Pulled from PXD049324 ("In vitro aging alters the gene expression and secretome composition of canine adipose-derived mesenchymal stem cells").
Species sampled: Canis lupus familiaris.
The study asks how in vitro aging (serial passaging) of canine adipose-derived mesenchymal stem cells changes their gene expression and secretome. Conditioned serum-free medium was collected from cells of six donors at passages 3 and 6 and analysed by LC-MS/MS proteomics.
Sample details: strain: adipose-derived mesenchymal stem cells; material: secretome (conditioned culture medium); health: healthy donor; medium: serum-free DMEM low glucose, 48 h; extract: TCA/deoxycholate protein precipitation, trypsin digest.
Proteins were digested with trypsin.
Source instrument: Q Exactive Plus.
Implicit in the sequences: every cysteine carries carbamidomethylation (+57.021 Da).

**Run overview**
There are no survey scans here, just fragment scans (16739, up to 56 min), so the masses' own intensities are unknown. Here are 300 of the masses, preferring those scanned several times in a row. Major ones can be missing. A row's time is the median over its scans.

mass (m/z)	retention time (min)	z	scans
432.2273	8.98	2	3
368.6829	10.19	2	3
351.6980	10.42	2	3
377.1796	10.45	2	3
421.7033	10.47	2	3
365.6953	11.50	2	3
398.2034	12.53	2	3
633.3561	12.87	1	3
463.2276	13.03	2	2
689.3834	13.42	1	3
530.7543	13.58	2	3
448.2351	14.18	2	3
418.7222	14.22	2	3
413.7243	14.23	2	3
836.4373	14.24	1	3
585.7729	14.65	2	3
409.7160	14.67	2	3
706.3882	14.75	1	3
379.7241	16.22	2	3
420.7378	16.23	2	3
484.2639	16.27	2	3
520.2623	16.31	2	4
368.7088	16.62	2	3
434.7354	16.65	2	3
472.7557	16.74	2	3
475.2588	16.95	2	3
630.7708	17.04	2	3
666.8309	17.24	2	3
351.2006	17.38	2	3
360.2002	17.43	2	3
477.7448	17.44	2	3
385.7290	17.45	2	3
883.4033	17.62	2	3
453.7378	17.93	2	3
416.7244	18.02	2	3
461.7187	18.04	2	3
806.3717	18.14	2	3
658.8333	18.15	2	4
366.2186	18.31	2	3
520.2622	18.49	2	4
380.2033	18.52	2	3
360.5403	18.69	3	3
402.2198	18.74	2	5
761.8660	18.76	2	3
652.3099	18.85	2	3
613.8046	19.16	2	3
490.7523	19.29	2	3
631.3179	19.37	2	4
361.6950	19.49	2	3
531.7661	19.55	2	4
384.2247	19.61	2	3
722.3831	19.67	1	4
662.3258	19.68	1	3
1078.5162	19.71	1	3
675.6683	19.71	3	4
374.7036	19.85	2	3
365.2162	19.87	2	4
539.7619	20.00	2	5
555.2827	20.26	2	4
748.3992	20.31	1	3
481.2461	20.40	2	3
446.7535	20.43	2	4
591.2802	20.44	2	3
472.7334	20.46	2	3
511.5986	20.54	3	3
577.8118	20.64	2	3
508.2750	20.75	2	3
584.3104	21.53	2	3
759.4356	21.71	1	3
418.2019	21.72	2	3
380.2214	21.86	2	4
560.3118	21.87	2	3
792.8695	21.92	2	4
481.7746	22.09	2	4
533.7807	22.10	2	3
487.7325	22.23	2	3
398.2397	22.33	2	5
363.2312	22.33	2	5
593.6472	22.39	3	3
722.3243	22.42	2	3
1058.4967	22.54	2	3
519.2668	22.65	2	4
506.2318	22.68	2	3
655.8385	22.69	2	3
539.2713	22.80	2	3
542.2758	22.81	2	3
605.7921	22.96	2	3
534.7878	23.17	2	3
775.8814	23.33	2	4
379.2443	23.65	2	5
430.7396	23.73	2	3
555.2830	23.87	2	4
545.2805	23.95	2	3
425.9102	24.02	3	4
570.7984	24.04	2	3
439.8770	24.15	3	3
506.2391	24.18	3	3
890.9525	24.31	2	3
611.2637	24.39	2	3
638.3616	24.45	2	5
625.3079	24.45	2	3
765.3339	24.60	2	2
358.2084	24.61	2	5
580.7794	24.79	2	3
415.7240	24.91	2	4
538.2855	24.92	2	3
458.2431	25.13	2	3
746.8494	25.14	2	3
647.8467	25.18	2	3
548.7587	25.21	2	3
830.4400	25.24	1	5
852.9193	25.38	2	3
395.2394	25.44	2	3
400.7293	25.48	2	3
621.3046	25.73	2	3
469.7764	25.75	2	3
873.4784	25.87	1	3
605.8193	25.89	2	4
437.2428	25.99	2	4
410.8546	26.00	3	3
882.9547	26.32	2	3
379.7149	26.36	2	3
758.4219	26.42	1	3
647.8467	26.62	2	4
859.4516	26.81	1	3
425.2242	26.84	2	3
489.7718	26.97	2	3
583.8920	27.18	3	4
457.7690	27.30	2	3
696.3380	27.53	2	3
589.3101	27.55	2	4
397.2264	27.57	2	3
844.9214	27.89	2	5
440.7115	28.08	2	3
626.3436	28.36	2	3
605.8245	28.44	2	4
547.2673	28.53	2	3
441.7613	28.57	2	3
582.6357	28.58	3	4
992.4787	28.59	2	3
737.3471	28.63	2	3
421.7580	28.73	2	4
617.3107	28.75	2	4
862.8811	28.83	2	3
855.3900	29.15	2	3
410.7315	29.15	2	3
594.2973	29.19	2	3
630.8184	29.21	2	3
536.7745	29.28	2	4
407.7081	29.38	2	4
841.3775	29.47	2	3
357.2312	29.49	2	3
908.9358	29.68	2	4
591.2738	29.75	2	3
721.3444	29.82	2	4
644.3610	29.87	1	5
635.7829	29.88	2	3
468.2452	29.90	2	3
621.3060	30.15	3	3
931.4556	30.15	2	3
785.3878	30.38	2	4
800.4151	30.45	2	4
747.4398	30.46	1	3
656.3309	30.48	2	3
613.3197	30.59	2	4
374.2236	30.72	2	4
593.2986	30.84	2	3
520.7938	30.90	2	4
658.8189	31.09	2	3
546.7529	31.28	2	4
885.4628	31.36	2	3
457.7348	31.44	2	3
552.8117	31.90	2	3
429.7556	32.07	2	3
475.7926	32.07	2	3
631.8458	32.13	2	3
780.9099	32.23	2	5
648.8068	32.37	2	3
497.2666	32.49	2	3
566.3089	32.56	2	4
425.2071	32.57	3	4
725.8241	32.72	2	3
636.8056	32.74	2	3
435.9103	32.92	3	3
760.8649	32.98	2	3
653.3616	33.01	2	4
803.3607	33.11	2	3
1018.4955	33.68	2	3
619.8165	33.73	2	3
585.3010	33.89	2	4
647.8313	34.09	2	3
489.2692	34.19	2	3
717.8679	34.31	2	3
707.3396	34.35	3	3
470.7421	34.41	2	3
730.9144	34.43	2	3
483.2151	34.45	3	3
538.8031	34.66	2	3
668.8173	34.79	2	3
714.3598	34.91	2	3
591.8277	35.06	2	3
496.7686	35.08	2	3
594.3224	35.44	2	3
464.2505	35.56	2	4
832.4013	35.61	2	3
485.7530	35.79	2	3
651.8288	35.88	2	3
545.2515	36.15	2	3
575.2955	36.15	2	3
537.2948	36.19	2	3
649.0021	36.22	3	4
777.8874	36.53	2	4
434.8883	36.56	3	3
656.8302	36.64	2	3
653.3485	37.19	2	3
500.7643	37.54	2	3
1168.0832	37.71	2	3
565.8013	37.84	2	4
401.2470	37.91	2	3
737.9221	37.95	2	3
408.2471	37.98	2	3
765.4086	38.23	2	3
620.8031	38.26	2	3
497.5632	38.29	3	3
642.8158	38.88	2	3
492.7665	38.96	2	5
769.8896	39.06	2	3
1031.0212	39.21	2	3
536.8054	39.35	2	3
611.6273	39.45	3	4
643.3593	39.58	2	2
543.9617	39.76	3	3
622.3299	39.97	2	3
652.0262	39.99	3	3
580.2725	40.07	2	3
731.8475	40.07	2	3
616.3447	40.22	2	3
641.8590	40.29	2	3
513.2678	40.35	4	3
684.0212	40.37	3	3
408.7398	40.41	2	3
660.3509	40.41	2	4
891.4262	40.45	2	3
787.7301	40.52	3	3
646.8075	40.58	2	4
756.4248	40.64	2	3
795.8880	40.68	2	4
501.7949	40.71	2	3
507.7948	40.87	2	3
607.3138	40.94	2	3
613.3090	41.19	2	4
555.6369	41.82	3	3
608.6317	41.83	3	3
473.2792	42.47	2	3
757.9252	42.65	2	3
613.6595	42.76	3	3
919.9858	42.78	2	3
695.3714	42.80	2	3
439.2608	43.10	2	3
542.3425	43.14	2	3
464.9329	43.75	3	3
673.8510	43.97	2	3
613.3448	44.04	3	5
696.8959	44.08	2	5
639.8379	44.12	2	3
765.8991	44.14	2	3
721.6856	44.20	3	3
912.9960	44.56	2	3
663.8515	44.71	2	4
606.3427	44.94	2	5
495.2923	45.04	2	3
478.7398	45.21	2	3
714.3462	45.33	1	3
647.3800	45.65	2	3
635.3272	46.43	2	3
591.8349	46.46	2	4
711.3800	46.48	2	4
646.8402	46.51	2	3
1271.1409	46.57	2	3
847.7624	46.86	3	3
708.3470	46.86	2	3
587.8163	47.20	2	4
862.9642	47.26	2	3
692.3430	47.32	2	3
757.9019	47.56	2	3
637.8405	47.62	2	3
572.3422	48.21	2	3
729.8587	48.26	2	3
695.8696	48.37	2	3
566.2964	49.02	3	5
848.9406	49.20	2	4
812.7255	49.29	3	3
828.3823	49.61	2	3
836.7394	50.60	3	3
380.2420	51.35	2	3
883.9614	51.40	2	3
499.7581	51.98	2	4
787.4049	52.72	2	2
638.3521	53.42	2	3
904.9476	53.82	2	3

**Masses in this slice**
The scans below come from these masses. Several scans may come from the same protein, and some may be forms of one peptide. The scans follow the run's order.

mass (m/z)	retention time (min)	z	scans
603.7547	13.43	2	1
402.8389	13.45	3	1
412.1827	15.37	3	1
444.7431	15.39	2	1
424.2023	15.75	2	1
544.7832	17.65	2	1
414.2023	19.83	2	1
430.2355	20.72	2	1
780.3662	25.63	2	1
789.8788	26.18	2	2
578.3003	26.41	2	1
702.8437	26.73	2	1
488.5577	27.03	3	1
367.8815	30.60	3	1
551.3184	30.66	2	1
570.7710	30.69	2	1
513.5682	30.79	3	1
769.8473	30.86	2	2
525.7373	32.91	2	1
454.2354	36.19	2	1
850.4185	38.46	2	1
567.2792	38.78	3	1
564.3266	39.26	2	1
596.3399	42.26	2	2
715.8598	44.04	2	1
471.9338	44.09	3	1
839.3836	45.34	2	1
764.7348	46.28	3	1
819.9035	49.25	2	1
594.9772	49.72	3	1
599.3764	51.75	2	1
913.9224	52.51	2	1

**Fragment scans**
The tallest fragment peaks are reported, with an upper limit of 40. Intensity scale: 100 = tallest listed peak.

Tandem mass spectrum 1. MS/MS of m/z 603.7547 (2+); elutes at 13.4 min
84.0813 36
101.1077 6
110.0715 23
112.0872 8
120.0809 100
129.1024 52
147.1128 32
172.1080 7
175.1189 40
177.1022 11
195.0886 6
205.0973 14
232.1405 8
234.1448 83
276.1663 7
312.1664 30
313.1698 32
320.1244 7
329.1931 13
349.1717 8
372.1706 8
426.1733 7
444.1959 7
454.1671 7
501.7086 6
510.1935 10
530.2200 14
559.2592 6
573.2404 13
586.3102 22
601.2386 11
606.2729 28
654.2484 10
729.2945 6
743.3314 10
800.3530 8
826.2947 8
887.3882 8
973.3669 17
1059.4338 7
Putative peptide: FGDSGHGAEDSK (prob. 99%)
Source protein: Serum amyloid A protein (SAA1, P19708)
Fragment ions: 120.0809 is immonium F; 234.1448 is y2; 129.1024 is y1-H2O; 84.0813 is immonium K-NH3; 147.1128 is y1; 606.2729 is y6; 110.0715 is immonium H; 973.3669 is b10; 205.0973 is b2; 530.2200 is y11^2; 573.2404 is a6; 177.1022 is a2; 601.2386 is b6; 743.3314 is y7; 349.1717 is y3; 372.1706 is y7^2; 887.3882 is y9; 800.3530 is y8; 320.1244 is b3; 1059.4338 is y11; 444.1959 is y9^2; 195.0886 is internal-GH; 501.7086 is y10^2; 101.1077 is immonium K; 729.2945 is b8

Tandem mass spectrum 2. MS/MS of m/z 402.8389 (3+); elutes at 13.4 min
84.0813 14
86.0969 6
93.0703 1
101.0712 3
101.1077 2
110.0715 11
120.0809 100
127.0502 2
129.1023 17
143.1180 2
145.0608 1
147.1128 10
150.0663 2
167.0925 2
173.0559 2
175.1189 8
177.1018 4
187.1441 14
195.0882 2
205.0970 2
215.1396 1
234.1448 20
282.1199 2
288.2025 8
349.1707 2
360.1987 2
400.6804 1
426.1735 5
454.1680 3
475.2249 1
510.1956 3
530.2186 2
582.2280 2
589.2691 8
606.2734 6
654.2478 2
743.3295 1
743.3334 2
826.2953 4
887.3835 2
The same neutral mass as scan 1, in a different charge state and at about the same time. Shared peaks include that scan's b2, y1, y2, y3, y6, y7, y9 and y11^2.
Putative peptide: FGDSGHGAEDSK (prob. 99%)
Source protein: Serum amyloid A protein (SAA1, P19708)
Fragment ions: 120.0809 is immonium F; 234.1448 is y2; 129.1023 is y1-H2O; 84.0813 is immonium K-NH3; 110.0715 is immonium H; 147.1128 is y1; 606.2734 is y6; 177.1018 is a2; 743.3334 is y7; 195.0882 is internal-GH; 530.2186 is y11^2; 205.0970 is b2; 173.0559 is internal-GD; 282.1199 is internal-SGH; 101.1077 is immonium K; 127.0502 is internal-SG-H2O; 349.1707 is y3; 887.3835 is y9; 167.0925 is internal-GH-CO; 400.6804 is y8^2; 145.0608 is internal-SG

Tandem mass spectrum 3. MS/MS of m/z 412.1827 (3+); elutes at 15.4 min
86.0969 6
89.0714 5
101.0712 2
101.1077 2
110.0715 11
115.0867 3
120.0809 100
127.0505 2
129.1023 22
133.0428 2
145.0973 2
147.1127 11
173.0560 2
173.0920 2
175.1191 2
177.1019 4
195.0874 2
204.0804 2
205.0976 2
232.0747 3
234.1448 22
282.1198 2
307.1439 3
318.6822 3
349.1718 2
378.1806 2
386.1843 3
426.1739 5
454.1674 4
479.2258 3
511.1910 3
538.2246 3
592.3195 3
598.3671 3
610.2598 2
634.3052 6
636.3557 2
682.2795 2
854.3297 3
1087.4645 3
Putative peptide: FGDSGHGVEDSK (prob. 99%)
Source protein: a variant or close relative of Serum amyloid A protein (SAA1, P19708)
Fragment ions: 120.0809 is immonium F; 234.1448 is y2; 129.1023 is y1-H2O; 110.0715 is immonium H; 147.1127 is y1; 634.3052 is y6; 177.1019 is a2; 386.1843 is y7^2; 1087.4645 is y11; 205.0976 is b2; 173.0560 is internal-GD; 195.0874 is internal-GH; 349.1718 is y3; 282.1198 is internal-SGH; 101.1077 is immonium K

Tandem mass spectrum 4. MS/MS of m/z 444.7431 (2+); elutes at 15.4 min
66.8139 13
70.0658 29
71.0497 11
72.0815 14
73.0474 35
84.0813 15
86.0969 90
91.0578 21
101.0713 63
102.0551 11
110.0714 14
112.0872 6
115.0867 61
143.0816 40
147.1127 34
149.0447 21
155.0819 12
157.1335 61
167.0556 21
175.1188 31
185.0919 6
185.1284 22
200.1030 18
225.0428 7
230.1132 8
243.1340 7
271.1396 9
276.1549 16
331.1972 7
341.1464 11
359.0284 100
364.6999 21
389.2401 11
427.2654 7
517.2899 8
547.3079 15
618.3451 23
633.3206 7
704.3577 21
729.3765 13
Putative peptide: AAQASALEK (prob. 99%)
Source protein: Transaldolase (TALDO1, A0A8P0NYK0)
Fragment ions: 86.0969 is immonium L/I; 101.0713 is immonium Q; 115.0867 is a2; 143.0816 is b2; 147.1127 is y1; 618.3451 is y6; 364.6999 is y7-H2O^2; 276.1549 is y2; 547.3079 is y5; 84.0813 is immonium K-NH3; 729.3765 is y7-NH3; 389.2401 is y3; 102.0551 is immonium E; 271.1396 is b3; 230.1132 is internal-ASA

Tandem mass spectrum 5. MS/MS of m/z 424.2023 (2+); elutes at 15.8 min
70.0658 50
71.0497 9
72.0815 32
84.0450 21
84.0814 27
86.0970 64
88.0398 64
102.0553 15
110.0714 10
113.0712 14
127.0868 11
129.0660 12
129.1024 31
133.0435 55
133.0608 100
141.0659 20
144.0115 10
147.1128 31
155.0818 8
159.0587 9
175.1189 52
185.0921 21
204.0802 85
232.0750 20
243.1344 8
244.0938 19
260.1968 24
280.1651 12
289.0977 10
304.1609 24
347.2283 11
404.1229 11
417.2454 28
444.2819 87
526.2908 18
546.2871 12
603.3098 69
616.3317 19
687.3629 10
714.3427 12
Putative peptide: CAGDPSLK (prob. 99%)
Source protein: Complement C1r subcomponent (A0A8C0Z4Z5)
Fragment ions: 444.2819 is y4; 204.0802 is a2; 88.0398 is immonium D; 86.0970 is immonium L/I; 133.0435 is a1; 70.0658 is immonium P; 129.1024 is y1-H2O; 147.1128 is y1; 84.0814 is immonium K-NH3; 260.1968 is y2; 185.0921 is internal-PS; 232.0750 is b2; 244.0938 is internal-AGD; 616.3317 is y6; 129.0660 is internal-AG; 347.2283 is y3; 404.1229 is b4; 289.0977 is b3; 687.3629 is y7

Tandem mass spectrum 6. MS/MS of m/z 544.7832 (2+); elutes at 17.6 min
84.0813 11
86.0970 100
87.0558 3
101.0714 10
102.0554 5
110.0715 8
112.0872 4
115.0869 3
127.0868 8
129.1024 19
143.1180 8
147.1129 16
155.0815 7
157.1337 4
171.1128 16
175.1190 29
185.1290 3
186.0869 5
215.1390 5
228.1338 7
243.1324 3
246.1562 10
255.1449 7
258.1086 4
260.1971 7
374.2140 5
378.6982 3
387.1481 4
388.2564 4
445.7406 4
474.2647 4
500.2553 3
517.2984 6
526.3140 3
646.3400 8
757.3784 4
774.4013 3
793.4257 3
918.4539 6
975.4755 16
Putative peptide: LGGSQEEQIK (prob. 99%)
Source protein: Transaldolase (TALDO1, A0A8P0NYK0)
Fragment ions: 86.0970 is immonium L/I; 129.1024 is y1-H2O; 975.4755 is y9; 171.1128 is b2; 147.1129 is y1; 84.0813 is immonium K-NH3; 101.0714 is immonium Q; 143.1180 is a2; 646.3400 is y5; 260.1971 is y2; 228.1338 is b3; 517.2984 is y4; 918.4539 is y8; 102.0554 is immonium E; 387.1481 is internal-QEE; 258.1086 is internal-QE; 757.3784 is y6-NH3; 388.2564 is y3; 378.6982 is y6-H2O^2; 774.4013 is y6

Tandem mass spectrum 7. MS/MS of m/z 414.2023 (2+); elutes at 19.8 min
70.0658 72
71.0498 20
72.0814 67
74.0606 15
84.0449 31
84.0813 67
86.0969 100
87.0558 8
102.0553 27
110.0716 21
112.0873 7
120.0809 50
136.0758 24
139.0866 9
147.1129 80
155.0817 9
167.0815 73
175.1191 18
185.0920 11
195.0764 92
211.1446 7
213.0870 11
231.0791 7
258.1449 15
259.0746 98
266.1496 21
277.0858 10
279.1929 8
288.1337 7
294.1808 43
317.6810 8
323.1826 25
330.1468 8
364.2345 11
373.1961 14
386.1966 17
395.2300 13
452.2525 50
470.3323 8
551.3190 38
Putative peptide: EM[Oxidation]VGTFK (prob. 99%)
Source protein: Branched-chain-amino-acid aminotransferase (BCAT1, A0A8C0RPA1)
Fragment ions: 259.0746 is b2-H2O; 147.1129 is y1; 84.0813 is immonium K-NH3; 72.0814 is immonium V; 120.0809 is immonium F; 452.2525 is y4; 294.1808 is y2; 551.3190 is y5; 84.0449 is immonium E-H2O; 102.0553 is a1; 74.0606 is immonium T; 258.1449 is internal-VGT; 395.2300 is y3; 213.0870 is b2-CH4SO; 277.0858 is b2

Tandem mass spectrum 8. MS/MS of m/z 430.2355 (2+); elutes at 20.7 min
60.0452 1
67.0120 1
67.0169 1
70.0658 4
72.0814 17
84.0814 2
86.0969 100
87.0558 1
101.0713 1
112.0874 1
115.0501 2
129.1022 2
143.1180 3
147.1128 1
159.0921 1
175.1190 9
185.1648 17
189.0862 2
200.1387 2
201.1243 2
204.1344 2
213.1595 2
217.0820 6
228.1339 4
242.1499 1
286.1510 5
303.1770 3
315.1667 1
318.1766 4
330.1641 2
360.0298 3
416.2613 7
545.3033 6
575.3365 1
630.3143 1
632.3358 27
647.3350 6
Putative peptide: GGISEIQR (prob. 99%)
Source protein: Complement C1r subcomponent (A0A8C0Z4Z5)
Fragment ions: 86.0969 is immonium L/I; 632.3358 is y5; 175.1190 is y1; 416.2613 is y3; 217.0820 is internal-SE; 545.3033 is y4; 286.1510 is y2-NH3; 228.1339 is b3; 303.1770 is y2; 115.0501 is b2; 201.1243 is internal-IS; 200.1387 is a3; 330.1641 is internal-ISE; 189.0862 is internal-SE-CO; 242.1499 is internal-IQ; 87.0558 is a2; 112.0874 is immonium R-NH3; 101.0713 is immonium Q; 60.0452 is immonium S; 315.1667 is b4

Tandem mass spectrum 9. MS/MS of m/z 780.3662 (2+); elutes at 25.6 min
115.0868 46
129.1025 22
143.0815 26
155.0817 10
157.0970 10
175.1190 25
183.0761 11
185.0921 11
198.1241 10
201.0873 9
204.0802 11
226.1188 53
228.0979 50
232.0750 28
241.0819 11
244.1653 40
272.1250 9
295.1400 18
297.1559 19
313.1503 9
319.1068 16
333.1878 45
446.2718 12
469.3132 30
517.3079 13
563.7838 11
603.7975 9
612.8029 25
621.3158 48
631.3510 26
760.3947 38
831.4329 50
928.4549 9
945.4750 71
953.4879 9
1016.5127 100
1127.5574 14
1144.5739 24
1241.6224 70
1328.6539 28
Putative peptide: ACSPQANAENAISAR (prob. 99%)
Source protein: Phospholipase B-like (A0A8C0RTZ9)
Fragment ions: 1016.5127 is y10; 945.4750 is y9; 1241.6224 is y12; 226.1188 is internal-PQ; 831.4329 is y8; 621.3158 is y12^2; 333.1878 is y3; 760.3947 is y7; 232.0750 is b2; 1328.6539 is y13; 631.3510 is y6; 175.1190 is y1; 612.8029 is y12-NH3^2; 1144.5739 is y11; 297.1559 is internal-PQA; 295.1400 is internal-SPQ-H2O; 319.1068 is b3; 517.3079 is y5; 446.2718 is y4; 204.0802 is a2; 563.7838 is y11-H2O^2; 185.0921 is internal-SP; 183.0761 is internal-AE-H2O; 198.1241 is internal-PQ-CO; 157.0970 is internal-SP-CO; 201.0873 is internal-AE; 928.4549 is y9-NH3; 313.1503 is internal-SPQ

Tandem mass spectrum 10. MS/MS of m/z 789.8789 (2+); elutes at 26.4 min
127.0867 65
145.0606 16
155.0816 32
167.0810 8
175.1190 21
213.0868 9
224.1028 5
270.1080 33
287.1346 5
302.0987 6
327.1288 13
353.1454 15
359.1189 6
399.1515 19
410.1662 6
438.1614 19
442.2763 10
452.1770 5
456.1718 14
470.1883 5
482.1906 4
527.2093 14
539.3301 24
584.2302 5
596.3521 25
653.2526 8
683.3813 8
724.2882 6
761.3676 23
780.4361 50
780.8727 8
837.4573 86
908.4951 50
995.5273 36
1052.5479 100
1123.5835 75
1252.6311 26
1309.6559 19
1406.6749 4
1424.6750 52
Putative peptide: unknown

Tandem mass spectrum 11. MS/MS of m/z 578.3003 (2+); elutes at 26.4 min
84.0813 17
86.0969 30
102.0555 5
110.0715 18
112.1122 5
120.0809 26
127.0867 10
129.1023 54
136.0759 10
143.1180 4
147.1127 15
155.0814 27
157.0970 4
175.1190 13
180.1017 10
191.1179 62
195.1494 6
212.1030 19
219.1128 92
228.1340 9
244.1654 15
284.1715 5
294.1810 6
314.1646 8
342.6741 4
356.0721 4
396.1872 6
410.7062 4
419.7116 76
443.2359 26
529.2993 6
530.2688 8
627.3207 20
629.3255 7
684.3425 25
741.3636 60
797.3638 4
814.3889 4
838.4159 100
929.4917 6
Putative peptide: AFVPGGPSPGNR (prob. 99%)
Source protein: Phospholipase B-like (A0A8C0RTZ9)
Fragment ions: 838.4159 is y9; 219.1128 is b2; 419.7116 is y9^2; 191.1179 is a2; 741.3636 is y8; 155.0814 is internal-PG; 120.0809 is immonium F; 443.2359 is y4; 684.3425 is y7; 627.3207 is y6; 212.1030 is internal-PGG; 175.1190 is y1; 127.0867 is internal-PG-CO; 530.2688 is y5; 314.1646 is y6^2; 396.1872 is internal-PGGPS; 342.6741 is y7^2; 410.7062 is y9-H2O^2

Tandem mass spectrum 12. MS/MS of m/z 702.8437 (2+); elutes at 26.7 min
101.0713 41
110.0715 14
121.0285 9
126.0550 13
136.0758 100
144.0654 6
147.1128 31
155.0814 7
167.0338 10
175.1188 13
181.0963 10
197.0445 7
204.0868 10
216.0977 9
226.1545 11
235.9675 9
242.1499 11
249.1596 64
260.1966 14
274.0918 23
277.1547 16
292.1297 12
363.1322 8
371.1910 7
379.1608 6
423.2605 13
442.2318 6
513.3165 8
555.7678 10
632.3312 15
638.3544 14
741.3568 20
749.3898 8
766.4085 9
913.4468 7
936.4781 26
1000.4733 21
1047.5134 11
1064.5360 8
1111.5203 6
Putative peptide: LYQSM[Oxidation]QSQYLK (prob. 99%)
Source protein: Carboxypeptidase (CTSA, A0A8C0NQZ9)
Fragment ions: 136.0758 is immonium Y; 249.1596 is a2; 101.0713 is immonium Q; 147.1128 is y1; 936.4781 is y8-CH4SO; 1000.4733 is y8; 277.1547 is b2; 260.1966 is y2; 638.3544 is y5; 423.2605 is y3; 292.1297 is internal-YQ; 555.7678 is y9-H2O^2; 216.0977 is internal-QS; 766.4085 is y6; 1064.5360 is y9-CH4SO; 363.1322 is internal-QSM[Oxidation]; 749.3898 is y6-NH3; 913.4468 is y7; 379.1608 is internal-YQS

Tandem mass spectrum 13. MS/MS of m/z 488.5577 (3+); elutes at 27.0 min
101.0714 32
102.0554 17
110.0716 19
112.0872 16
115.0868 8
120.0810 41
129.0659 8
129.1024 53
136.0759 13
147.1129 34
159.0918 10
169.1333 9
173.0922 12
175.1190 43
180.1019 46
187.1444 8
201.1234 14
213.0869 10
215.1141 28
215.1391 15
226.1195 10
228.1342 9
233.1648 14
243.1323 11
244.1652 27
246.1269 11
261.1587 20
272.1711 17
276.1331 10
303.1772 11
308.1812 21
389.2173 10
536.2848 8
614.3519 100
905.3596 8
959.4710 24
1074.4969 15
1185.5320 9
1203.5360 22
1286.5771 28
Putative peptide: LM[Oxidation]EDTEDWRPR (prob. 99%)
Source protein: Drebrin (PDLIM7, A0A8C0M6F0)
Fragment ions: 614.3519 is y4; 175.1190 is y1; 1286.5771 is y10-CH4SO; 959.4710 is y7; 1203.5360 is y9; 102.0554 is immonium E; 272.1711 is y2; 112.0872 is immonium R-NH3; 1074.4969 is y8; 159.0918 is immonium W; 1185.5320 is y9-H2O

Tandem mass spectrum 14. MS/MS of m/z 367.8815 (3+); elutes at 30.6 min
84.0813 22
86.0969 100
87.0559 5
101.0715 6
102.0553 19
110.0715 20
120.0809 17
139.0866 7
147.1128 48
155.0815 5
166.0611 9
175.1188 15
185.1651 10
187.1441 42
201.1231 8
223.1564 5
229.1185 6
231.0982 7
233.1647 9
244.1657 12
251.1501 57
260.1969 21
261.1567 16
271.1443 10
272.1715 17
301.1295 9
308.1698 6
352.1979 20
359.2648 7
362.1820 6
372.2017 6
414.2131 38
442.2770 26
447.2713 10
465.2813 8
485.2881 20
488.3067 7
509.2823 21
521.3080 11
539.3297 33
Putative peptide: LHYVTEVIK (prob. 99%)
Source protein: Complement C1r subcomponent (A0A8C0Z4Z5)
Fragment ions: 86.0969 is immonium L/I; 251.1501 is b2; 147.1128 is y1; 414.2131 is b3; 84.0813 is immonium K-NH3; 260.1969 is y2; 110.0715 is immonium H; 102.0553 is immonium E; 301.1295 is internal-HY; 201.1231 is internal-VT; 488.3067 is y4; 359.2648 is y3; 231.0982 is internal-TE; 229.1185 is internal-EV; 223.1564 is a2
Another precursor seems to contribute: LHTLPPGLPR [z=3] - 175.1188 is y1; 272.1715 is y2; 352.1979 is b3; 442.2770 is y4; 465.2813 is b4; 539.3297 is y5

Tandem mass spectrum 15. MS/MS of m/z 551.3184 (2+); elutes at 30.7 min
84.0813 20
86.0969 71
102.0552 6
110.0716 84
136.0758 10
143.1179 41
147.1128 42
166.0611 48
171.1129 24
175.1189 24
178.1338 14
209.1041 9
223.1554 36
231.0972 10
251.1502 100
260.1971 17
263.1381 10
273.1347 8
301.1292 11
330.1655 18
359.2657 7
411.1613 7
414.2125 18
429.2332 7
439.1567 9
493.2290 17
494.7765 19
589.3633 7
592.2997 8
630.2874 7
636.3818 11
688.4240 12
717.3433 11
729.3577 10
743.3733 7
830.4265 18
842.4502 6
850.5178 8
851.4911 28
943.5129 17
The same neutral mass as scan 14, at another charge and at about the same time. The peaks in common include scan 14's b2, b3, y1, y2 and y3.
Putative peptide: LHYVTEVIK (prob. 99%)
Source protein: Complement C1r subcomponent (A0A8C0Z4Z5)
Fragment ions: 251.1502 is b2; 110.0716 is immonium H; 86.0969 is immonium L/I; 147.1128 is y1; 223.1554 is a2; 851.4911 is y7; 84.0813 is immonium K-NH3; 494.7765 is y8^2; 330.1655 is internal-VTE; 414.2125 is b3; 260.1971 is y2; 493.2290 is internal-YVTE; 688.4240 is y6; 301.1292 is internal-HY; 136.0758 is immonium Y; 263.1381 is internal-YV; 231.0972 is internal-TE; 273.1347 is internal-HY-CO; 743.3733 is b6; 359.2657 is y3; 429.2332 is internal-VTEV; 102.0552 is immonium E

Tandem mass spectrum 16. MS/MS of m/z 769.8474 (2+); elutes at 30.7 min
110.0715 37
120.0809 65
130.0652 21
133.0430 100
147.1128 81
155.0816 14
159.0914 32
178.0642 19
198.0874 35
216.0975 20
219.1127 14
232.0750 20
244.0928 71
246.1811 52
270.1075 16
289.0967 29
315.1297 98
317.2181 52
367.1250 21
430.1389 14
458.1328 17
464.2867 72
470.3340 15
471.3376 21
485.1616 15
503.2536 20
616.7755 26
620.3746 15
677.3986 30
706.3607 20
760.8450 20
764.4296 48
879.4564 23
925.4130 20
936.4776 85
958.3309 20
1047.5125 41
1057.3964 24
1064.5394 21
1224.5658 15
Putative peptide: QDACQGDSGGVFAVK (prob. 99%)
Source protein: Complement C1r subcomponent (A0A8C0Z4Z5)
Fragment ions: 133.0430 is immonium C(cam); 315.1297 is b3; 936.4776 is y10; 147.1128 is y1; 464.2867 is y4; 244.0928 is b2; 120.0809 is immonium F; 246.1811 is y2; 317.2181 is y3; 764.4296 is y8; 1047.5125 is y11-NH3; 677.3986 is y7; 289.0967 is internal-CQ; 1057.3964 is b11-H2O; 879.4564 is y9; 1064.5394 is y11; 760.8450 is parent-H2O^2; 958.3309 is b10-H2O; 216.0975 is a2; 232.0750 is internal-AC; 458.1328 is b4-NH3; 620.3746 is y6; 1224.5658 is y12; 219.1127 is internal-FA

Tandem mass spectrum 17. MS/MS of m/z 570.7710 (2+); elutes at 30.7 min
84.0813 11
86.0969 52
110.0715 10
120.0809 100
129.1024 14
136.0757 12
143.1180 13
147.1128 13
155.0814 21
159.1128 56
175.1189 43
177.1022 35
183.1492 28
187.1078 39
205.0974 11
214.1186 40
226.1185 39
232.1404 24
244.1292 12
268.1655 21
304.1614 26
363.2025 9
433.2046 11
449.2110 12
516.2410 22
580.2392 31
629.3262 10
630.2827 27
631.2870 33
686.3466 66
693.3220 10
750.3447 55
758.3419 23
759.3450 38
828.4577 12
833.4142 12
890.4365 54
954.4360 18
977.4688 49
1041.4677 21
Putative peptide: VSGFGIM[Oxidation]EER (prob. 99%)
Source protein: Complement C1r subcomponent (A0A8C0Z4Z5)
Fragment ions: 120.0809 is immonium F; 686.3466 is y6-CH4SO; 159.1128 is a2; 750.3447 is y6; 890.4365 is y8-CH4SO; 86.0969 is immonium L/I; 977.4688 is y9-CH4SO; 175.1189 is y1; 187.1078 is b2; 226.1185 is b3-H2O; 177.1022 is internal-GF-CO; 580.2392 is y4; 304.1614 is y2; 516.2410 is y4-CH4SO; 1041.4677 is y9; 954.4360 is y8; 833.4142 is y7-CH4SO; 244.1292 is b3; 449.2110 is y7^2; 433.2046 is y3; 205.0974 is internal-GF; 629.3262 is y5-CH4SO; 693.3220 is y5

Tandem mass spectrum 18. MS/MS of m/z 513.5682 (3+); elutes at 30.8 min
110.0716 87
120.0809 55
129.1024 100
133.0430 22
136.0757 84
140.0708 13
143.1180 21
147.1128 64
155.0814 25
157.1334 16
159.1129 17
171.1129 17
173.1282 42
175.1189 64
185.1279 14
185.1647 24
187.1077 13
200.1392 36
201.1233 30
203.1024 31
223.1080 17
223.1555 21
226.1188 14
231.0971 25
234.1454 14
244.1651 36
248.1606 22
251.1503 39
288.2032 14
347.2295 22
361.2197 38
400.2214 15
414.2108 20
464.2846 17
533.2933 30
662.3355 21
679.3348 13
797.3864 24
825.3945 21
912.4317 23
Putative peptide: QDACQGDSGGVFAVK (prob. 60%); else something unlisted (prob. 40%)
Source protein: Complement C1r subcomponent (A0A8C0Z4Z5), if the peptide is right
Fragment ions: 129.1024 is y1-H2O; 147.1128 is y1; 120.0809 is immonium F; 133.0430 is immonium C(cam); 464.2846 is y4; 159.1129 is y3^2

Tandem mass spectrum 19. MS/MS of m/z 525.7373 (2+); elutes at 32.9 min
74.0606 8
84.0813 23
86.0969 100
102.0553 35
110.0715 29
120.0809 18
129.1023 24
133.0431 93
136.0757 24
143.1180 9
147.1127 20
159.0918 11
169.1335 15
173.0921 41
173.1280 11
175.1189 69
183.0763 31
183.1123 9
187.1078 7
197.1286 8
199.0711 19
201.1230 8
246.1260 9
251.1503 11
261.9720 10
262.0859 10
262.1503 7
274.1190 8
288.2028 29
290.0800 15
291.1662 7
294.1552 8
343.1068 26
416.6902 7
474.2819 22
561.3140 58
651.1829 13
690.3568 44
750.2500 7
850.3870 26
Putative peptide: EACESWLR (prob. 99%)
Source protein: Complement C1r subcomponent (A0A8C0Z4Z5)
Fragment ions: 86.0969 is immonium L/I; 133.0431 is immonium C(cam); 175.1189 is y1; 561.3140 is y4; 690.3568 is y5; 173.0921 is a2; 102.0553 is a1; 183.0763 is b2-H2O; 288.2028 is y2; 343.1068 is b3-H2O; 850.3870 is y6; 474.2819 is y3; 290.0800 is internal-CE; 159.0918 is immonium W; 262.0859 is internal-CE-CO; 274.1190 is internal-SW; 416.6902 is y6-H2O^2

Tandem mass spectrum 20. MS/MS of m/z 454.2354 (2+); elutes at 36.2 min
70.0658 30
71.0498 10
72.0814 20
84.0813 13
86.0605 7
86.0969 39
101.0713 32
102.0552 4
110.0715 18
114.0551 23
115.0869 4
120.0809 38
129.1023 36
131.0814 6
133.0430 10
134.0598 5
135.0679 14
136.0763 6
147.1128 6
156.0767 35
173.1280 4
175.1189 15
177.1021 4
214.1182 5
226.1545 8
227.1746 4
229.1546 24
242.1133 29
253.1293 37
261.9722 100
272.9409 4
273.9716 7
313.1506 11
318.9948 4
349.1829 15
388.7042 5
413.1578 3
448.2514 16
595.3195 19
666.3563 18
Putative peptide: [Acetyl]-AQAFVSSR (prob. 99%)
Source protein: Glutaredoxin-1 (GLRX, A0A8C0NAE1)
Fragment ions: 120.0809 is immonium F; 101.0713 is immonium Q; 242.1133 is b2; 114.0551 is b1; 72.0814 is immonium V; 595.3195 is y5; 666.3563 is y6; 448.2514 is y4; 175.1189 is y1; 349.1829 is y3; 313.1506 is b3; 86.0605 is a1; 388.7042 is y7-H2O^2; 214.1182 is a2

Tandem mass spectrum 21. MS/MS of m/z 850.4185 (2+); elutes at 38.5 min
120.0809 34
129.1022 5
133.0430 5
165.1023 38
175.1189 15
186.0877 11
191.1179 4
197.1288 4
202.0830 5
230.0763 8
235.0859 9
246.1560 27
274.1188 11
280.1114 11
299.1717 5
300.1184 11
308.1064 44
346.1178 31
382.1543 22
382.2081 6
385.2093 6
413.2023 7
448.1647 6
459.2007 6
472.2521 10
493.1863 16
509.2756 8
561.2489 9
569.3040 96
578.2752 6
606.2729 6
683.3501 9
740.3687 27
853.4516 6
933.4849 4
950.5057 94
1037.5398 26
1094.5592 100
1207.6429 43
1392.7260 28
Putative peptide: FCGQLGSPLGNPPEAR (prob. 99%)
Source protein: Complement C1r subcomponent (A0A8C0Z4Z5)
Fragment ions: 1094.5592 is y11; 569.3040 is y5; 950.5057 is y9; 308.1064 is b2; 1207.6429 is y12; 120.0809 is immonium F; 346.1178 is internal-CGQ; 1392.7260 is y14; 246.1560 is y2; 740.3687 is y7; 1037.5398 is y10; 493.1863 is b4; 175.1189 is y1; 186.0877 is internal-GQ; 280.1114 is a2; 472.2521 is y4; 683.3501 is y6; 578.2752 is a5; 459.2007 is internal-CGQL; 606.2729 is b5; 853.4516 is y8; 382.2081 is internal-PLGN; 133.0430 is immonium C(cam); 299.1717 is internal-GQL; 933.4849 is y9-NH3

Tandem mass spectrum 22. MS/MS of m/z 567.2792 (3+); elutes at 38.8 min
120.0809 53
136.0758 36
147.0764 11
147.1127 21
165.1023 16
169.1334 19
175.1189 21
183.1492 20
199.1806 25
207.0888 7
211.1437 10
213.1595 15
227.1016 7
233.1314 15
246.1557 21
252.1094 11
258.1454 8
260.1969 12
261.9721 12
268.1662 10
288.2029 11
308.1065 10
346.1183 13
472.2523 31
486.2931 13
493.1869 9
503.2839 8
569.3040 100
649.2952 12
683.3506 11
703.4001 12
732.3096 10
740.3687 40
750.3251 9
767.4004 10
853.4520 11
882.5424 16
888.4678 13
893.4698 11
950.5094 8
Same neutral mass as scan 21, at another charge and at about the same time. Shared peaks include scan 21's y1, y2, y4, y5, y6, y7, y8 and y9.
Putative peptide: FCGQLGSPLGNPPEAR (prob. 99%)
Source protein: Complement C1r subcomponent (A0A8C0Z4Z5)
Fragment ions: 569.3040 is y5; 120.0809 is immonium F; 740.3687 is y7; 472.2523 is y4; 175.1189 is y1; 246.1557 is y2; 183.1492 is internal-PL-CO; 346.1183 is internal-CGQ; 683.3506 is y6; 853.4520 is y8; 308.1065 is b2; 732.3096 is b7-H2O; 268.1662 is internal-PLG; 211.1437 is internal-PL; 493.1869 is b4; 750.3251 is b7; 258.1454 is internal-LGS; 950.5094 is y9; 227.1016 is internal-PE

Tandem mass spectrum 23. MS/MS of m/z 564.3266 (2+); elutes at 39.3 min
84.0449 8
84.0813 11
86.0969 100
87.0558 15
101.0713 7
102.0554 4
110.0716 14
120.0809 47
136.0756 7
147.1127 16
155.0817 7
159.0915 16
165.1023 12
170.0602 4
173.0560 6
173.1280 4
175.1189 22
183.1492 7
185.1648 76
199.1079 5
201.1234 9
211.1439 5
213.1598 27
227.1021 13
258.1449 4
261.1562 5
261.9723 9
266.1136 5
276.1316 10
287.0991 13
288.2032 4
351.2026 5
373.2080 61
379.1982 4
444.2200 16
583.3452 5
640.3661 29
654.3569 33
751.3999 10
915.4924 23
Putative peptide: VIFQGPLPEK (prob. 99%)
Source protein: Sialate O-acetylesterase (A0A8C0T2R3)
Fragment ions: 86.0969 is immonium L/I; 185.1648 is a2; 373.2080 is y3; 120.0809 is immonium F; 640.3661 is y6; 213.1598 is b2; 915.4924 is y8; 147.1127 is y1; 227.1021 is internal-PE; 84.0813 is immonium K-NH3; 751.3999 is y7-NH3; 276.1316 is internal-FQ; 84.0449 is immonium E-H2O; 101.0713 is immonium Q; 155.0817 is internal-GP; 183.1492 is internal-PL-CO; 583.3452 is y5; 199.1079 is internal-PE-CO; 211.1439 is internal-PL; 102.0554 is immonium E; 258.1449 is y2-H2O

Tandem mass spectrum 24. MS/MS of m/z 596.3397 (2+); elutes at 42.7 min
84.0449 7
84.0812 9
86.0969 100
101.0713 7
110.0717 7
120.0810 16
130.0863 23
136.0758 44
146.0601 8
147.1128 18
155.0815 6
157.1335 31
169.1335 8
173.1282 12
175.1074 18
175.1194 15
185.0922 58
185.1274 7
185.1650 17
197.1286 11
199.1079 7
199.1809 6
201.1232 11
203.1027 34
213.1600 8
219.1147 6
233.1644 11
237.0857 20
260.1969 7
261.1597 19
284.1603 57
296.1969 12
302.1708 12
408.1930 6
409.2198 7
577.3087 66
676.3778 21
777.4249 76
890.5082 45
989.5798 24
Putative peptide: TTVITVPTGFR (prob. 99%)
Source protein: Complement C1r subcomponent (A0A8C0Z4Z5)
Fragment ions: 86.0969 is immonium L/I; 777.4249 is y7; 577.3087 is y5; 185.0922 is b2-H2O; 284.1603 is b3-H2O; 890.5082 is y8; 203.1027 is b2; 989.5798 is y9; 676.3778 is y6; 175.1074 is a2; 185.1650 is internal-VI-CO; 120.0810 is immonium F; 175.1194 is y1; 302.1708 is b3; 173.1282 is internal-TV-CO; 201.1232 is internal-TV; 197.1286 is internal-VP; 169.1335 is internal-VP-CO; 213.1600 is internal-VI; 199.1079 is internal-PT

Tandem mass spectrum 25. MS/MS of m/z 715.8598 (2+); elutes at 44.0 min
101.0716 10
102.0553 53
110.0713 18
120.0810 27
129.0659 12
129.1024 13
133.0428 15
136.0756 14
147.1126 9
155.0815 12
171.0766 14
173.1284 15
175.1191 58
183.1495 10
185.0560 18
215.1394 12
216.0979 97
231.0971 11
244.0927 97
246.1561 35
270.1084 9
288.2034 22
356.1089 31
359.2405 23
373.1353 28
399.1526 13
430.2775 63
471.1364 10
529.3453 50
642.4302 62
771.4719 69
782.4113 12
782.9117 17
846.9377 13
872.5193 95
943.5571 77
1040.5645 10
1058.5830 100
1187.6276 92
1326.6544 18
Putative peptide: NEEDATELVALAR (prob. 99%)
Source protein: Ubiquitin-like modifier-activating enzyme 1 (UBA1, A0A8I3Q2T9)
Fragment ions: 1058.5830 is y10; 216.0979 is a2; 244.0927 is b2; 872.5193 is y8; 1187.6276 is y11; 943.5571 is y9; 771.4719 is y7; 430.2775 is y4; 642.4302 is y6; 175.1191 is y1; 102.0553 is immonium E; 529.3453 is y5; 246.1561 is y2; 356.1089 is b3-NH3; 373.1353 is b3; 359.2405 is y3; 231.0971 is internal-TE; 1040.5645 is y10-H2O; 471.1364 is b4-NH3

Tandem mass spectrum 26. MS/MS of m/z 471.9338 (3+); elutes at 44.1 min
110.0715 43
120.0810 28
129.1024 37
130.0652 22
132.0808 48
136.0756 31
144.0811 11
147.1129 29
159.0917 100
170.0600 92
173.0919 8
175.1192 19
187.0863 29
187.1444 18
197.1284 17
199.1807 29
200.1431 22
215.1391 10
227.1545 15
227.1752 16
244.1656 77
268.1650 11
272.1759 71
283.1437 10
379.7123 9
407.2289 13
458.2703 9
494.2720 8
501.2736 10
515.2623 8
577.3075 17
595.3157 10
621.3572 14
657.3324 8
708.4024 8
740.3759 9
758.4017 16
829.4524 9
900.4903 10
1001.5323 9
Putative peptide: WILTAAHTLYPK (prob. 99%)
Source protein: Complement C1r subcomponent (A0A8C0Z4Z5)
Fragment ions: 159.0917 is immonium W; 244.1656 is y2; 272.1759 is a2; 110.0715 is immonium H; 129.1024 is y1-H2O; 136.0756 is immonium Y; 147.1129 is y1; 199.1807 is internal-IL-CO; 187.1444 is internal-LT-CO; 197.1284 is internal-LT-H2O; 227.1752 is internal-IL; 621.3572 is y5; 407.2289 is y3; 501.2736 is y9^2; 900.4903 is y8; 215.1391 is internal-LT; 829.4524 is y7; 1001.5323 is y9; 379.7123 is y6^2; 173.0919 is internal-TA; 515.2623 is internal-HTLY

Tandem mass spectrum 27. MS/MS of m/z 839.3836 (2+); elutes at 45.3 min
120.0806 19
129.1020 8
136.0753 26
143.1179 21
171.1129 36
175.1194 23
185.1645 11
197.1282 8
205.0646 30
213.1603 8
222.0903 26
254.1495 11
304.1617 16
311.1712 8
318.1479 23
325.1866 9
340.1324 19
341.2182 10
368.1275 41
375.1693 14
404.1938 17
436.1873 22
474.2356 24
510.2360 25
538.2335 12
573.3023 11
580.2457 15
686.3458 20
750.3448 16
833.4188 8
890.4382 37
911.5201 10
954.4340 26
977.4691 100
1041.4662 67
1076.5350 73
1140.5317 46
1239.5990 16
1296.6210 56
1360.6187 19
Against scan 17, the neutral mass is about 537.23 Da heavier. The peaks in common include scan 17's y1, y2, y6, y8 and y9.
Putative peptide: GLM[Oxidation]GYVSGFGIM[Oxidation]EER (prob. 99%)
Source protein: Complement C1r subcomponent (A0A8C0Z4Z5)
Fragment ions: 977.4691 is y9-CH4SO; 1076.5350 is y10-CH4SO; 1041.4662 is y9; 1296.6210 is y12-CH4SO; 1140.5317 is y10; 368.1275 is internal-M[Oxidation]GY; 890.4382 is y8-CH4SO; 171.1129 is b2; 136.0753 is immonium Y; 954.4340 is y8; 510.2360 is a5; 474.2356 is b5-CH4SO; 175.1194 is y1; 318.1479 is b3; 143.1179 is a2; 686.3458 is y6-CH4SO; 1360.6187 is y12; 120.0806 is immonium F; 304.1617 is y2; 750.3448 is y6; 1239.5990 is y11-CH4SO; 375.1693 is b4; 538.2335 is b5; 573.3023 is b6-CH4SO; 254.1495 is b3-CH4SO; 311.1712 is b4-CH4SO; 833.4188 is y7-CH4SO

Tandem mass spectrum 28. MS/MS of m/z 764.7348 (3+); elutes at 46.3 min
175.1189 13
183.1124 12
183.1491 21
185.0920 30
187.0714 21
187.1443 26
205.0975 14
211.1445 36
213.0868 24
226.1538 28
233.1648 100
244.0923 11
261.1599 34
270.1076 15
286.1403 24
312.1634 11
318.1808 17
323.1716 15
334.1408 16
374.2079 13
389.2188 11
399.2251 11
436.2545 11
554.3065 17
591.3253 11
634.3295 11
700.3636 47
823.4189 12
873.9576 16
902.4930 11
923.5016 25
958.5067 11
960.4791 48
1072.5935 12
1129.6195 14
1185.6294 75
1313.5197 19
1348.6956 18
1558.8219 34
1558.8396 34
Putative peptide: LFGEVTSPLYPKPYPNNLDK (prob. 99%)
Source protein: Complement C1r subcomponent (A0A8C0Z4Z5)
Fragment ions: 233.1648 is a2; 1185.6294 is y10; 960.4791 is y8; 700.3636 is y6; 211.1445 is internal-PL; 1558.8219 is y13; 261.1599 is b2; 185.0920 is internal-SP; 226.1538 is internal-PK; 923.5016 is y16^2; 286.1403 is internal-GEV; 187.0714 is internal-GE; 183.1491 is internal-PL-CO; 1348.6956 is y11; 318.1808 is b3; 334.1408 is internal-FGE; 873.9576 is y15^2; 205.0975 is internal-FG; 374.2079 is internal-PLY; 399.2251 is internal-TSPL; 389.2188 is internal-YPK

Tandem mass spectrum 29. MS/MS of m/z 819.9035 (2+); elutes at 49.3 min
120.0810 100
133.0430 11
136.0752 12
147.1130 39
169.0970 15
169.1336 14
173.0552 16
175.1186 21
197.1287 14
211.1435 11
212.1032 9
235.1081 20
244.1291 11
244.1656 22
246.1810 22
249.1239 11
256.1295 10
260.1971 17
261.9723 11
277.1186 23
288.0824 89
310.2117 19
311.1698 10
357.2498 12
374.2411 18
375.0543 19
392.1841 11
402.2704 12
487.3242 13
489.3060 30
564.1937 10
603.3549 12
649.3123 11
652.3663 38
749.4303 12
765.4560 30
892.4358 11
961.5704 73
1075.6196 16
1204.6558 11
Putative peptide: DGDFENPVLYSGVVK (prob. 99%)
Source protein: Endoplasmic reticulum resident protein 29 (ERP29, A0A8C0P2T5)
Fragment ions: 120.0810 is immonium F; 288.0824 is b3; 961.5704 is y9; 147.1130 is y1; 652.3663 is y6; 765.4560 is y7; 489.3060 is y5; 277.1186 is internal-FE; 246.1810 is y2; 310.2117 is internal-PVL; 173.0552 is b2; 1075.6196 is y10; 169.1336 is internal-PV-CO; 197.1287 is internal-PV; 136.0752 is immonium Y; 402.2704 is y4; 249.1239 is internal-FE-CO; 1204.6558 is y11; 244.1291 is internal-SGV; 311.1698 is internal-NPV; 564.1937 is b5; 212.1032 is internal-NP

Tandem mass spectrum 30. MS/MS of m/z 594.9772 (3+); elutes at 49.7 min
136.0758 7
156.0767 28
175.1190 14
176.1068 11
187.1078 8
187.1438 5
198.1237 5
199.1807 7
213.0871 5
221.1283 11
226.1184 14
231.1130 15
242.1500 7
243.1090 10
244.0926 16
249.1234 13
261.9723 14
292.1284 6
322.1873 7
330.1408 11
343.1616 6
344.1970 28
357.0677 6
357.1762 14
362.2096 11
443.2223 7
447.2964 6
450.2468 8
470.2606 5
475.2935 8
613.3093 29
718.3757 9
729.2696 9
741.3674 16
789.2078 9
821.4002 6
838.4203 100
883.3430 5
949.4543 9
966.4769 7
Putative peptide: FTIIQDVQPQYQFR (prob. 99%)
Source protein: Complement C1r subcomponent (A0A8C0Z4Z5)
Fragment ions: 838.4203 is y6; 613.3093 is y4; 344.1970 is b3-H2O; 741.3674 is y5; 244.0926 is internal-QD; 231.1130 is b2-H2O; 226.1184 is internal-QP; 175.1190 is y1; 357.1762 is internal-IQD; 249.1234 is b2; 362.2096 is b3; 221.1283 is a2; 718.3757 is b6; 949.4543 is y7-NH3; 450.2468 is y3; 475.2935 is b4; 242.1500 is internal-IQ; 136.0758 is immonium Y; 966.4769 is y7; 322.1873 is y2; 343.1616 is internal-QDV; 292.1284 is internal-QY; 821.4002 is y6-NH3; 447.2964 is a4; 198.1237 is internal-QP-CO; 470.2606 is internal-IIQD

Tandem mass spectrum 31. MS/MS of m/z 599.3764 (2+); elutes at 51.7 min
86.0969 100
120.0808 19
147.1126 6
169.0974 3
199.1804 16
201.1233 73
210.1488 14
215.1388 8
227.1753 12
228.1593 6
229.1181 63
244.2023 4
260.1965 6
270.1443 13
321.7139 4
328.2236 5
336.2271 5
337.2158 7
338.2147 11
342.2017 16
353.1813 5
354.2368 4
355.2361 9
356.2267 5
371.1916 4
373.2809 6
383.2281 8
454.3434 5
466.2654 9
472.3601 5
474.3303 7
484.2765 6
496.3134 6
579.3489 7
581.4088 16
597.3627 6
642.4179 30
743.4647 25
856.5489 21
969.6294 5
Putative peptide: DLIITPATILK (prob. 99%)
Source protein: Branched-chain-amino-acid aminotransferase (BCAT1, A0A8C0RPA1)
Fragment ions: 86.0969 is immonium L/I; 201.1233 is a2; 229.1181 is b2; 642.4179 is y6; 743.4647 is y7; 856.5489 is y8; 342.2017 is b3; 199.1804 is internal-LI-CO; 270.1443 is internal-TPA; 227.1753 is internal-LI; 215.1388 is internal-IT; 383.2281 is internal-ITPA; 474.3303 is y4; 147.1126 is y1; 496.3134 is internal-PATIL; 260.1965 is y2; 373.2809 is y3; 969.6294 is y9; 328.2236 is internal-IIT; 371.1916 is internal-TPAT; 321.7139 is y6^2; 169.0974 is internal-PA

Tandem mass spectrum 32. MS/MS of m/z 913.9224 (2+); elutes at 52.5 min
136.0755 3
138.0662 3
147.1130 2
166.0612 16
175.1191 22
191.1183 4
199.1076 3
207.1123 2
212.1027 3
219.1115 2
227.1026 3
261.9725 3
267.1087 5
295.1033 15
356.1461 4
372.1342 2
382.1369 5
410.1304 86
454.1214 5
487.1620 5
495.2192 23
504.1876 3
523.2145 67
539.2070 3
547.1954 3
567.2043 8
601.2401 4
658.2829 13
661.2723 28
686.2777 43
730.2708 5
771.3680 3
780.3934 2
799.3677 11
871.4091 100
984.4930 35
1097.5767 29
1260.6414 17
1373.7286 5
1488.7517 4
Putative peptide: unassigned

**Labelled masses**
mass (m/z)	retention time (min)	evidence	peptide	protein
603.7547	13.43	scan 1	FGDSGHGAEDSK	SAA1
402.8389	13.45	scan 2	FGDSGHGAEDSK	SAA1
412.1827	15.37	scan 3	FGDSGHGVEDSK	a variant or close relative of SAA1
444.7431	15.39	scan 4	AAQASALEK	TALDO1
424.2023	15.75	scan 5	CAGDPSLK	Complement C1r subcomponent (A0A8C0Z4Z5)
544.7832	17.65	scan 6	LGGSQEEQIK	TALDO1
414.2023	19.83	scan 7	EM[Oxidation]VGTFK	BCAT1
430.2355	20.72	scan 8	GGISEIQR	Complement C1r subcomponent (A0A8C0Z4Z5)
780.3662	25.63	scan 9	ACSPQANAENAISAR	Phospholipase B-like (A0A8C0RTZ9)
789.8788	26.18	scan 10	not assigned	-
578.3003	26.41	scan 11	AFVPGGPSPGNR	Phospholipase B-like (A0A8C0RTZ9)
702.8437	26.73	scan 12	LYQSM[Oxidation]QSQYLK	CTSA
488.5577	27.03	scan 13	LM[Oxidation]EDTEDWRPR	PDLIM7
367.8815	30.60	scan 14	LHYVTEVIK	Complement C1r subcomponent (A0A8C0Z4Z5)
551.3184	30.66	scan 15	LHYVTEVIK	Complement C1r subcomponent (A0A8C0Z4Z5)
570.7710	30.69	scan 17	VSGFGIM[Oxidation]EER	Complement C1r subcomponent (A0A8C0Z4Z5)
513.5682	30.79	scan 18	QDACQGDSGGVFAVK (uncertain)	Complement C1r subcomponent (A0A8C0Z4Z5), if the peptide is right
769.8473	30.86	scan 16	QDACQGDSGGVFAVK	Complement C1r subcomponent (A0A8C0Z4Z5)
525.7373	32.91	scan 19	EACESWLR	Complement C1r subcomponent (A0A8C0Z4Z5)
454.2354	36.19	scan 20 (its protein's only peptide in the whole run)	[Acetyl]-AQAFVSSR	GLRX (rests on one peptide)
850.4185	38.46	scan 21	FCGQLGSPLGNPPEAR	Complement C1r subcomponent (A0A8C0Z4Z5)
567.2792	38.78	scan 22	FCGQLGSPLGNPPEAR	Complement C1r subcomponent (A0A8C0Z4Z5)
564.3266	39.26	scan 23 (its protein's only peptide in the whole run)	VIFQGPLPEK	Sialate O-acetylesterase (A0A8C0T2R3) (rests on one peptide)
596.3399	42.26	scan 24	TTVITVPTGFR	Complement C1r subcomponent (A0A8C0Z4Z5)
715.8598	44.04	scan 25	NEEDATELVALAR	UBA1
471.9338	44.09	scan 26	WILTAAHTLYPK	Complement C1r subcomponent (A0A8C0Z4Z5)
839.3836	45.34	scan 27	GLM[Oxidation]GYVSGFGIM[Oxidation]EER	Complement C1r subcomponent (A0A8C0Z4Z5)
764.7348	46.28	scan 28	LFGEVTSPLYPKPYPNNLDK	Complement C1r subcomponent (A0A8C0Z4Z5)
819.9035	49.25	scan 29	DGDFENPVLYSGVVK	ERP29
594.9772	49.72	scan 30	FTIIQDVQPQYQFR	Complement C1r subcomponent (A0A8C0Z4Z5)
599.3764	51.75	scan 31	DLIITPATILK	BCAT1
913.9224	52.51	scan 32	not assigned	-

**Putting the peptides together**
- Scans 1, 2 and 3: 2 peptides of Serum amyloid A protein (SAA1, P19708) or of its close relatives.
- Scans 4 and 6: 2 peptides of Transaldolase (TALDO1, A0A8P0NYK0). These scans cover residues 72-81 and 278-286 of its 357 residues.
- Scans 5, 8, 14, 15, 16, 17, 19, 21, 22, 24, 26, 27, 28 and 30: 12 peptides of Complement C1r subcomponent (A0A8C0Z4Z5). These scans cover residues 100-130, 163-178, 375-383, 393-406, 492-499, 571-582, 663-677, 693-700 and 714-736 of its 780 residues. Scan 18 may belong here too.
- Scans 7 and 31: 2 peptides of Branched-chain-amino-acid aminotransferase (BCAT1, A0A8C0RPA1). These scans cover residues 91-97 and 100-110 of its 476 residues.
- Scans 9 and 11: 2 peptides of Phospholipase B-like (A0A8C0RTZ9). These scans cover residues 503-514 and 612-626 of its 707 residues.